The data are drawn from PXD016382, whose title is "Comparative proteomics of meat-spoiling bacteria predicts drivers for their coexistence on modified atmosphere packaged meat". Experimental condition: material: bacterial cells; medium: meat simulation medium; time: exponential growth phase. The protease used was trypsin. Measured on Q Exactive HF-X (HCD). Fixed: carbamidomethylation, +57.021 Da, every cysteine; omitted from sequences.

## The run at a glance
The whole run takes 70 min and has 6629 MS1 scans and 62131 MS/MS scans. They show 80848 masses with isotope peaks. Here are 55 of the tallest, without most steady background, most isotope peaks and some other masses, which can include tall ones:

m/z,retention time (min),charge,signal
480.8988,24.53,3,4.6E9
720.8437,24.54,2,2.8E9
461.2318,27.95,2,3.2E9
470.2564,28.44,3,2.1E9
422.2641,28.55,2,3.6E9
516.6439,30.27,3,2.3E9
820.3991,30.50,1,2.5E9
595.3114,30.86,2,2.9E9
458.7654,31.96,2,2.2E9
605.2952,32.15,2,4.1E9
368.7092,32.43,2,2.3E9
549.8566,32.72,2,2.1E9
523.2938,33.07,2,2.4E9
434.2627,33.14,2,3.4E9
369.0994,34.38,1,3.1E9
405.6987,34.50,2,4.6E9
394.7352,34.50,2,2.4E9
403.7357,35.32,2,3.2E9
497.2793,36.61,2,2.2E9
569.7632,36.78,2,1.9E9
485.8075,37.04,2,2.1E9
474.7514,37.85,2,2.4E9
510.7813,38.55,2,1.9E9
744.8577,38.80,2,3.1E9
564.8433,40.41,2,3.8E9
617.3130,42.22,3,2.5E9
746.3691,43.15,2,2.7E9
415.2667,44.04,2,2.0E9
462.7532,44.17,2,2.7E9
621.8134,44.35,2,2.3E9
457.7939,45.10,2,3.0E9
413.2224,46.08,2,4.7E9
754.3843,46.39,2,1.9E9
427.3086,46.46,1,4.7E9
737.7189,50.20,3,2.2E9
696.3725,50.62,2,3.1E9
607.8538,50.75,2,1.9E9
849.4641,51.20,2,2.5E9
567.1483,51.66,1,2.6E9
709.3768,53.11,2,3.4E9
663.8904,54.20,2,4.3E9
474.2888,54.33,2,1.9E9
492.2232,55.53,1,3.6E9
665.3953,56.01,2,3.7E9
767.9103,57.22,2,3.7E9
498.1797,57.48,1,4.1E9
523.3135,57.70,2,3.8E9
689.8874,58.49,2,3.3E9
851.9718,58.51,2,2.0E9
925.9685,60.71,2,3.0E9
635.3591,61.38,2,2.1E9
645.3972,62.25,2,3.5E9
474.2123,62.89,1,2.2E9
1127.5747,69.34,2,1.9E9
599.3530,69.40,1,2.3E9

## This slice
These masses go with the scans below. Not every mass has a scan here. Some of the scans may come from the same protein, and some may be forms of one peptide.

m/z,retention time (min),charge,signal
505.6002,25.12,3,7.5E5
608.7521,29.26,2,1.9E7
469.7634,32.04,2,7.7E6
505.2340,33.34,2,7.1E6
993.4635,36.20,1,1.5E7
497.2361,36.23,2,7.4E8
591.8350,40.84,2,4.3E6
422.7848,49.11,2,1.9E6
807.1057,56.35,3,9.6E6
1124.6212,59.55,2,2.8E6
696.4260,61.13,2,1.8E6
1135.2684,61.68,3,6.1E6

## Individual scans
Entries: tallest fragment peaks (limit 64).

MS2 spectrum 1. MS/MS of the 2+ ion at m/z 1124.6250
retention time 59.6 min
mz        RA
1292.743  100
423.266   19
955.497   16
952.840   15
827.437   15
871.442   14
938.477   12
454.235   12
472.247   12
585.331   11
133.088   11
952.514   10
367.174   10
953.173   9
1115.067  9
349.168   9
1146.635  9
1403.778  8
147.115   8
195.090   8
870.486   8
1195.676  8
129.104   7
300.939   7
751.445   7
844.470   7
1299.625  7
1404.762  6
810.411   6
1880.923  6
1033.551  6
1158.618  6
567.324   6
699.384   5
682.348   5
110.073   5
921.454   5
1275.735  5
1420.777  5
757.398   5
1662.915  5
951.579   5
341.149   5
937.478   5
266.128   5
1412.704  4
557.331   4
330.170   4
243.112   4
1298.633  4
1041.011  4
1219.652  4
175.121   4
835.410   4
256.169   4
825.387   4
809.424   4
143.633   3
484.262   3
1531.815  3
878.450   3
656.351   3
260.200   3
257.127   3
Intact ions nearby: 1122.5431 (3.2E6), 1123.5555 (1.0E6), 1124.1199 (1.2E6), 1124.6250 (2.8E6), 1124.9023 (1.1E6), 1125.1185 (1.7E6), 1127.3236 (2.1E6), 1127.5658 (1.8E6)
Identified fragments: no ion series assigned
Plausible peptides: not identified

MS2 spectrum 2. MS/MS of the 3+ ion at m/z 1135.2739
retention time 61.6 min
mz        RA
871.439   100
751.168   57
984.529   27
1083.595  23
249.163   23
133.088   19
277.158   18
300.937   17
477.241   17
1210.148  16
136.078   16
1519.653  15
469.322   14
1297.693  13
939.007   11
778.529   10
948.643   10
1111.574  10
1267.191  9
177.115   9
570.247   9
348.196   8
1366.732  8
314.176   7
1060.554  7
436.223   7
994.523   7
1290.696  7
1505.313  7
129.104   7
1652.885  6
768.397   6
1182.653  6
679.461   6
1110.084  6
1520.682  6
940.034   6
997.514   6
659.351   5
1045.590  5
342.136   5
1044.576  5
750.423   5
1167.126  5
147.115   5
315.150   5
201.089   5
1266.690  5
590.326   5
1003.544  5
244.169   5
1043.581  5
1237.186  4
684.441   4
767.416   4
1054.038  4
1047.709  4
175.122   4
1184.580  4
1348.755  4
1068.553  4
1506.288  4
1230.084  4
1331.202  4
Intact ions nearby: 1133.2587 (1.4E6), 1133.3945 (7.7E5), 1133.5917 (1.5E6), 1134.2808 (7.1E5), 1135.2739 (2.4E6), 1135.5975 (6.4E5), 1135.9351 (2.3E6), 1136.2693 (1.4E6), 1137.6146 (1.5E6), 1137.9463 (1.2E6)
Identified fragments: 871.439 = y8 | 984.529 = y9 | 1083.595 = y10 | 469.322 = b4 | 1297.693 = y12 | 778.529 = b7 | 948.643 = b9 | 1111.574 = b20++ | 1267.191 = b23++ | 570.247 = internal PDEID | 314.176 = internal DVV | 436.223 = y8++ | 1652.885 = b15 | 679.461 = b6 | 997.514 = b18++ | 342.136 = internal PDE | 1047.709 = b10 | 175.122 = y1
Plausible peptides:
#1 KLNIPIVGIVDTNCDPDEIDVVIPANDDAIR | high

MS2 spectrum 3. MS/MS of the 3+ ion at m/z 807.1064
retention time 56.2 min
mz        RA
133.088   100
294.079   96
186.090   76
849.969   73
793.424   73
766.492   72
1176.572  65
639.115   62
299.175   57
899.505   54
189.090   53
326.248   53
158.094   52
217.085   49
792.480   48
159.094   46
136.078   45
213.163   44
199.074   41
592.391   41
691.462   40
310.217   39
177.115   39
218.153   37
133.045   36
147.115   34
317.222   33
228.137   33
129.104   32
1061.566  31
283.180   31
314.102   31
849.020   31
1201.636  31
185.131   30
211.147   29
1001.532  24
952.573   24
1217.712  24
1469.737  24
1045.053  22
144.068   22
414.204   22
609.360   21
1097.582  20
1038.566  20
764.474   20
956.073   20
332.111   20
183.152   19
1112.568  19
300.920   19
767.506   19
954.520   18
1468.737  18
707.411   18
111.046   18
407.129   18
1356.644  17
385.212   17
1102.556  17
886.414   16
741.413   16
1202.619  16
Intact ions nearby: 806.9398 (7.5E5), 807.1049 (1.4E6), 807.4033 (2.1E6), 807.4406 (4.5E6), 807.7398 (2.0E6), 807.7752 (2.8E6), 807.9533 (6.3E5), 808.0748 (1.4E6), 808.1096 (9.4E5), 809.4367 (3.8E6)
Identified fragments: 294.079 = y2 | 792.480 = b15++ | 133.045 = immonium C(cam) | 849.020 = b16++ | 185.131 = b2 | 1217.712 = b11 | 609.360 = b11++ | 956.073 = b18++
Plausible peptides:
#1 IAVQEAHKLNIPIVGIVDTNCD | high

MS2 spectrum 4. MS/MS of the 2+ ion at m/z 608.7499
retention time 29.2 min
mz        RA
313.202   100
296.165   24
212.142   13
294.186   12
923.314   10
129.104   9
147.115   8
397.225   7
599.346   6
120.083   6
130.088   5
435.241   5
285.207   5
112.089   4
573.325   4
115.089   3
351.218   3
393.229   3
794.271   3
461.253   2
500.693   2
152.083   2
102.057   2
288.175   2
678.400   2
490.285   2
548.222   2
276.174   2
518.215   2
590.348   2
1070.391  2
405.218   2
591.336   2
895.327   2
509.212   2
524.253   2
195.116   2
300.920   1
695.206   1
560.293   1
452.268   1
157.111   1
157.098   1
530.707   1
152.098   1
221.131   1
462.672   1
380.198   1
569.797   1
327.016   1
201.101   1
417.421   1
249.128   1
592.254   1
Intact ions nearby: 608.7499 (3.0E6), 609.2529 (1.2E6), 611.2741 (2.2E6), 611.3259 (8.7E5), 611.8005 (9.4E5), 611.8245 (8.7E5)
Identified fragments: no ion series assigned
Plausible peptides: no confident match

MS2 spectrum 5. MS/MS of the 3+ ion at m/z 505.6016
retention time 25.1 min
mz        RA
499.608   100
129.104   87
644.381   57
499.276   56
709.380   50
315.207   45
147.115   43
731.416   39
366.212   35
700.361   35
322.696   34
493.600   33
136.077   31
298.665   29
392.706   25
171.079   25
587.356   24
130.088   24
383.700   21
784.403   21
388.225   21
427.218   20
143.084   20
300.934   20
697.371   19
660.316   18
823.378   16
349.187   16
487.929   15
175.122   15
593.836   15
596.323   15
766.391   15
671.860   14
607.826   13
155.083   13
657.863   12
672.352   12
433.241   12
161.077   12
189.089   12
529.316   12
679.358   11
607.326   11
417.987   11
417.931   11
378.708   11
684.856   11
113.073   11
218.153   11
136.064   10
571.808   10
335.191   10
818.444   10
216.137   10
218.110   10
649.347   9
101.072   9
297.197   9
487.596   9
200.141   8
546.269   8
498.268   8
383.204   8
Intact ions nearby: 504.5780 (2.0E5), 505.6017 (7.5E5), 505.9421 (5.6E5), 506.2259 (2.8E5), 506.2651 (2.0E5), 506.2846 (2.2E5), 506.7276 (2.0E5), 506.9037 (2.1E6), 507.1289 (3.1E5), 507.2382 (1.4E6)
Identified fragments: no ion series assigned
Plausible peptides: none found

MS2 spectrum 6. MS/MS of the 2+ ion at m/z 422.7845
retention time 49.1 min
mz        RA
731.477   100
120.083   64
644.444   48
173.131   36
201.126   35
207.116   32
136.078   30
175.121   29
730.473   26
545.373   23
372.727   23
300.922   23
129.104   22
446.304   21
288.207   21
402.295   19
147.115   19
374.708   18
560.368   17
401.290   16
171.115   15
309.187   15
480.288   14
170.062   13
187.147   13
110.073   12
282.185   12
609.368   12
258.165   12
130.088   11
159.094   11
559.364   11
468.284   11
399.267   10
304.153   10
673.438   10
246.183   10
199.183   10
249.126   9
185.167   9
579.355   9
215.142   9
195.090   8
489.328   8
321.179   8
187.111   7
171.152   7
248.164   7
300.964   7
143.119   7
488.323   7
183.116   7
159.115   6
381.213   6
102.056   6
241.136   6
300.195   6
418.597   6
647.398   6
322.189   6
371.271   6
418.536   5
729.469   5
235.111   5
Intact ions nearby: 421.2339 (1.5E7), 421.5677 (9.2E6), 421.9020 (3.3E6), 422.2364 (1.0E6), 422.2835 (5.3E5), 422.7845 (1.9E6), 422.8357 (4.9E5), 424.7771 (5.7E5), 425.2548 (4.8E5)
Identified fragments: 731.477 = y7 | 644.444 = y6 | 173.131 = a2 | 201.126 = b2 | 545.373 = y5 | 129.104 = y1-H2O | 446.304 = y4 | 147.115 = y1 | 282.185 = b3-H2O | 130.088 = y1-NH3 | 468.284 = b5-H2O | 399.267 = b4 | 246.183 = y2 | 215.142 = y4-NH3++ | 183.116 = b2-H2O | 300.195 = b3 | 371.271 = a4
Plausible peptides:
#1 ISVVSLVK | very high

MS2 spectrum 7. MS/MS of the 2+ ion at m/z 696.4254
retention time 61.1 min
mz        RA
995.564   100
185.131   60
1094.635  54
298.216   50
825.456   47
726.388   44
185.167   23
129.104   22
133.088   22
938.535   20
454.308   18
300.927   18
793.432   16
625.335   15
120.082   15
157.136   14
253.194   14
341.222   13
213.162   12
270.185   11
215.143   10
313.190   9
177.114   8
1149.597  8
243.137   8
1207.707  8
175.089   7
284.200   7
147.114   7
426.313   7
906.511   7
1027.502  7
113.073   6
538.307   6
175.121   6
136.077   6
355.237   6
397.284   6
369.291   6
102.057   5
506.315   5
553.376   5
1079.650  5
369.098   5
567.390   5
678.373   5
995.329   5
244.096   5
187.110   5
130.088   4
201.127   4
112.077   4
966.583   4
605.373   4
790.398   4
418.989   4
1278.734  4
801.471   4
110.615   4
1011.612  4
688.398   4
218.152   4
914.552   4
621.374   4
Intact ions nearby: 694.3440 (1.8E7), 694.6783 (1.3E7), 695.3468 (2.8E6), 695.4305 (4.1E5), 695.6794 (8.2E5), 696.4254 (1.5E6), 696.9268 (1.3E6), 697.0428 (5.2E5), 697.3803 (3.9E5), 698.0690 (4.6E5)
Identified fragments: 995.564 = y9 | 185.131 = b2 | 1094.635 = y10 | 298.216 = b3 | 825.456 = y7 | 726.388 = y6 | 185.167 = internal IV-CO | 938.535 = y8 | 454.308 = b5 | 625.335 = y5 | 157.136 = a2 | 341.222 = internal AIVG | 213.162 = internal IV | 270.185 = internal IVG | 1207.707 = y11 | 284.200 = internal AIV | 426.313 = a5 | 538.307 = y4 | 175.121 = y1 | 136.077 = immonium Y | 397.284 = b4 | 369.291 = a4 | 567.390 = b6 | 201.127 = internal VT
Plausible peptides:
#1 IAIVGLVTSYVTR | very high

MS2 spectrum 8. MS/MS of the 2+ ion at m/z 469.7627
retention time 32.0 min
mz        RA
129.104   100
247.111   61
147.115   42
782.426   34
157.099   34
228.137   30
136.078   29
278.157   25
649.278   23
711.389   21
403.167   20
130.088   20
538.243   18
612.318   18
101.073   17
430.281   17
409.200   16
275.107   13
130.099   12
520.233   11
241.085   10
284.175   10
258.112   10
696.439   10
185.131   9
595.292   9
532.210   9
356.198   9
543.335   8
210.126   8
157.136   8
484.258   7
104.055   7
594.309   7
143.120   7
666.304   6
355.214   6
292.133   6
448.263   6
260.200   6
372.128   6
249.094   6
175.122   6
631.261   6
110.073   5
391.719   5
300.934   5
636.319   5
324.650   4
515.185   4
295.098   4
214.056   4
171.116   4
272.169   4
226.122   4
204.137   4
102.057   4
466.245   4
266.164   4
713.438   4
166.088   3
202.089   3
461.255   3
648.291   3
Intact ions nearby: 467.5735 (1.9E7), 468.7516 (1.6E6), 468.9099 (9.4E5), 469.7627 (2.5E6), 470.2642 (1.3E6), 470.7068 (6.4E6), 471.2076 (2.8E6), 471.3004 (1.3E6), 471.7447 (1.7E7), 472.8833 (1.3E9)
Identified fragments: 129.104 = a1 | 147.115 = y1 | 782.426 = y7 | 157.099 = b1 | 228.137 = b2 | 711.389 = y6 | 130.088 = y1-NH3 | 612.318 = y5 | 101.073 = immonium Q | 284.175 = y2 | 258.112 = internal QE | 595.292 = y5-NH3 | 356.198 = y6++ | 210.126 = b2-H2O | 484.258 = y4 | 594.309 = y5-H2O | 143.120 = internal AV-CO | 355.214 = y3 | 110.073 = immonium H | 391.719 = y7++ | 171.116 = internal AV | 102.057 = immonium E | 466.245 = y4-H2O | 266.164 = y2-H2O
Plausible peptides:
#1 [Carbamyl]-IAVQEAHK | high

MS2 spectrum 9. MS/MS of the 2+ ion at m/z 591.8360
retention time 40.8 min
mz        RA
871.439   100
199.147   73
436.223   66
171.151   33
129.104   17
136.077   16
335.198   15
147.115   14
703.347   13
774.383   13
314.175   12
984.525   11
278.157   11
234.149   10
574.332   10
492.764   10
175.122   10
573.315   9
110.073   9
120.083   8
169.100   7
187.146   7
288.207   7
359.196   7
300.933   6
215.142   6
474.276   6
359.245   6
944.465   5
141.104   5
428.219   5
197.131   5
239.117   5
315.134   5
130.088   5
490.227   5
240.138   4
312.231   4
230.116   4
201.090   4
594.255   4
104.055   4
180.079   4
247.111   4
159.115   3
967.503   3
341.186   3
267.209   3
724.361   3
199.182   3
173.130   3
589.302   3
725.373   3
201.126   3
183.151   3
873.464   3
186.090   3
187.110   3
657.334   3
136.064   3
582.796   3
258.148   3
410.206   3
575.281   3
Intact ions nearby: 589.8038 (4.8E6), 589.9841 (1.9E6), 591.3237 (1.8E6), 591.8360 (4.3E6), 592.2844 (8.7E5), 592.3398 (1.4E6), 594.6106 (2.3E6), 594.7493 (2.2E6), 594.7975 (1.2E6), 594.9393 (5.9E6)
Relative to scan 2, the neutral mass is about 2221.14 Da lighter. Recurring here: scan 2's y1, y8, y8++ and y9.
Identified fragments: 871.439 = y8 | 199.147 = b2 | 436.223 = y8++ | 171.151 = a2 | 703.347 = y6 | 774.383 = y7 | 984.525 = y9 | 492.764 = y9++ | 175.122 = y1 | 169.100 = internal PA | 288.207 = y2 | 474.276 = y4 | 359.245 = y3 | 141.104 = internal PA-CO | 312.231 = b3 | 967.503 = y9-NH3 | 589.302 = y5 | 186.090 = internal AN
Plausible peptides:
#1 VVIPANDDAIR | very high

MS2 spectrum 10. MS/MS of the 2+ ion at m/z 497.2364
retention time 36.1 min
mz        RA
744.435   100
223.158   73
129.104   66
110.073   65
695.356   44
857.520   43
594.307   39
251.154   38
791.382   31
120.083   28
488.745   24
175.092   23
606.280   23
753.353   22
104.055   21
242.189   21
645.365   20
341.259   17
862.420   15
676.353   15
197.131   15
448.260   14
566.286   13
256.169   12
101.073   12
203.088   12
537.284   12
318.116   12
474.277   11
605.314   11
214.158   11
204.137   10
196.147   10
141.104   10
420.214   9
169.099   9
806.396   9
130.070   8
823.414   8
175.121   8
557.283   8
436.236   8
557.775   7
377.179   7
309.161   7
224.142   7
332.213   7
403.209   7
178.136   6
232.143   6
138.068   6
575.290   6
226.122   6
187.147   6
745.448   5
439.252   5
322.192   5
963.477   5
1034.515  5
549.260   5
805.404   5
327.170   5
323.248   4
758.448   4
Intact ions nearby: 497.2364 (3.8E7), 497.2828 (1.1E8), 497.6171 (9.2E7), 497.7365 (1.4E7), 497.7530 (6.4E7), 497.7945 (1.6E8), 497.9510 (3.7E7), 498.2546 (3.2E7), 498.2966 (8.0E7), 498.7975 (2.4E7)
Identified fragments: 791.382 = y7 | 175.092 = a2 | 104.055 = immonium M | 862.420 = y8 | 676.353 = y6 | 203.088 = b2 | 318.116 = b3 | 474.277 = y4 | 605.314 = y5 | 175.121 = y1 | 232.143 = y2
Plausible peptides:
#1 MADAMIEGR | high

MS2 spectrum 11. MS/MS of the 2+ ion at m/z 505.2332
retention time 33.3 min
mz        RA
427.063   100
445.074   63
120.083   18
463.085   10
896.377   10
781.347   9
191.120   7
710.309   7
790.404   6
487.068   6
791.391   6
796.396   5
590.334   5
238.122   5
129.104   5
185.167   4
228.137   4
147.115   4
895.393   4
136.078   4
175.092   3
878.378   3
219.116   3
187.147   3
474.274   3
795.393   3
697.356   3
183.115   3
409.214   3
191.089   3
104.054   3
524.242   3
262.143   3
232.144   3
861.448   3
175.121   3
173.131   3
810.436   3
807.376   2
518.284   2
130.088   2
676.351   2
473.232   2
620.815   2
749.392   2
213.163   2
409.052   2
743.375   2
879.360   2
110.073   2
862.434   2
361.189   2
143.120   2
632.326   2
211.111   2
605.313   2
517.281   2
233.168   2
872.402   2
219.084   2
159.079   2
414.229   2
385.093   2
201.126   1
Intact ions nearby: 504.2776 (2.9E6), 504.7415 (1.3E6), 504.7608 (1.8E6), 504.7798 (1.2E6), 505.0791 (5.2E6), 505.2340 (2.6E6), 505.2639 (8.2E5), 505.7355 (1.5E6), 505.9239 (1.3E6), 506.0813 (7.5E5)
Against scan 10, this peptide measures about 15.99 Da heavier. Shared peaks include that scan's y1, y2, y4, y5, y6, y7 and y8. Shifted by that mass: scan 10's b2 to 219.084.
Identified fragments: 791.391 = y7 | 474.274 = y4 | 191.089 = a2 | 104.054 = immonium M | 232.144 = y2 | 175.121 = y1 | 676.351 = y6 | 473.232 = parent-CH4SO++ | 862.434 = y8 | 361.189 = y3 | 605.313 = y5 | 219.084 = b2
Plausible peptides:
#1 M[Oxidation]ADAMIEGR | high
Apparently also in the isolation window: INAGEDFDK (2+, m/z 504.74): 147.115 = y1 | 228.137 = b2 | 262.143 = y2 | 409.214 = y3 | 524.242 = y4 | 710.309 = y6 | 781.347 = y7 | 895.393 = y8

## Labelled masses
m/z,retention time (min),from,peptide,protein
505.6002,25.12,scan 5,no label,-
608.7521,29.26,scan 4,no label,-
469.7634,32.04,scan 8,[Carbamyl]-IAVQEAHK,rpsB
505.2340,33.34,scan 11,M[Oxidation]ADAMIEGR,rpsB
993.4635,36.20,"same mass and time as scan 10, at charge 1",MADAMIEGR,rpsB
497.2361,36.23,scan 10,MADAMIEGR,rpsB
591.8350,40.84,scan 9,VVIPANDDAIR,rpsB
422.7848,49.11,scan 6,ISVVSLVK,Metallophosphoesterase (A0AAW9JPP7)
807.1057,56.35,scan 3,IAVQEAHKLNIPIVGIVDTNCD,rpsB
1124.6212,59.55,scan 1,no label,-
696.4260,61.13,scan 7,IAIVGLVTSYVTR,Metallophosphoesterase (A0AAW9JPP7)
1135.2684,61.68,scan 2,KLNIPIVGIVDTNCDPDEIDVVIPANDDAIR,rpsB

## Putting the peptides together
- Scans 2, 3, 8, 9, 10 and 11: 5 peptides of Small ribosomal subunit protein uS2 (rpsB, A0AAW9K438). These scans cover residues 171-208 and 217-225 of its 264 residues.
- Scans 6 and 7: 2 peptides of Metallophosphoesterase (RAK27_02670, A0AAW9JPP7). These scans cover residues 141-153 and 337-344 of its 498 residues.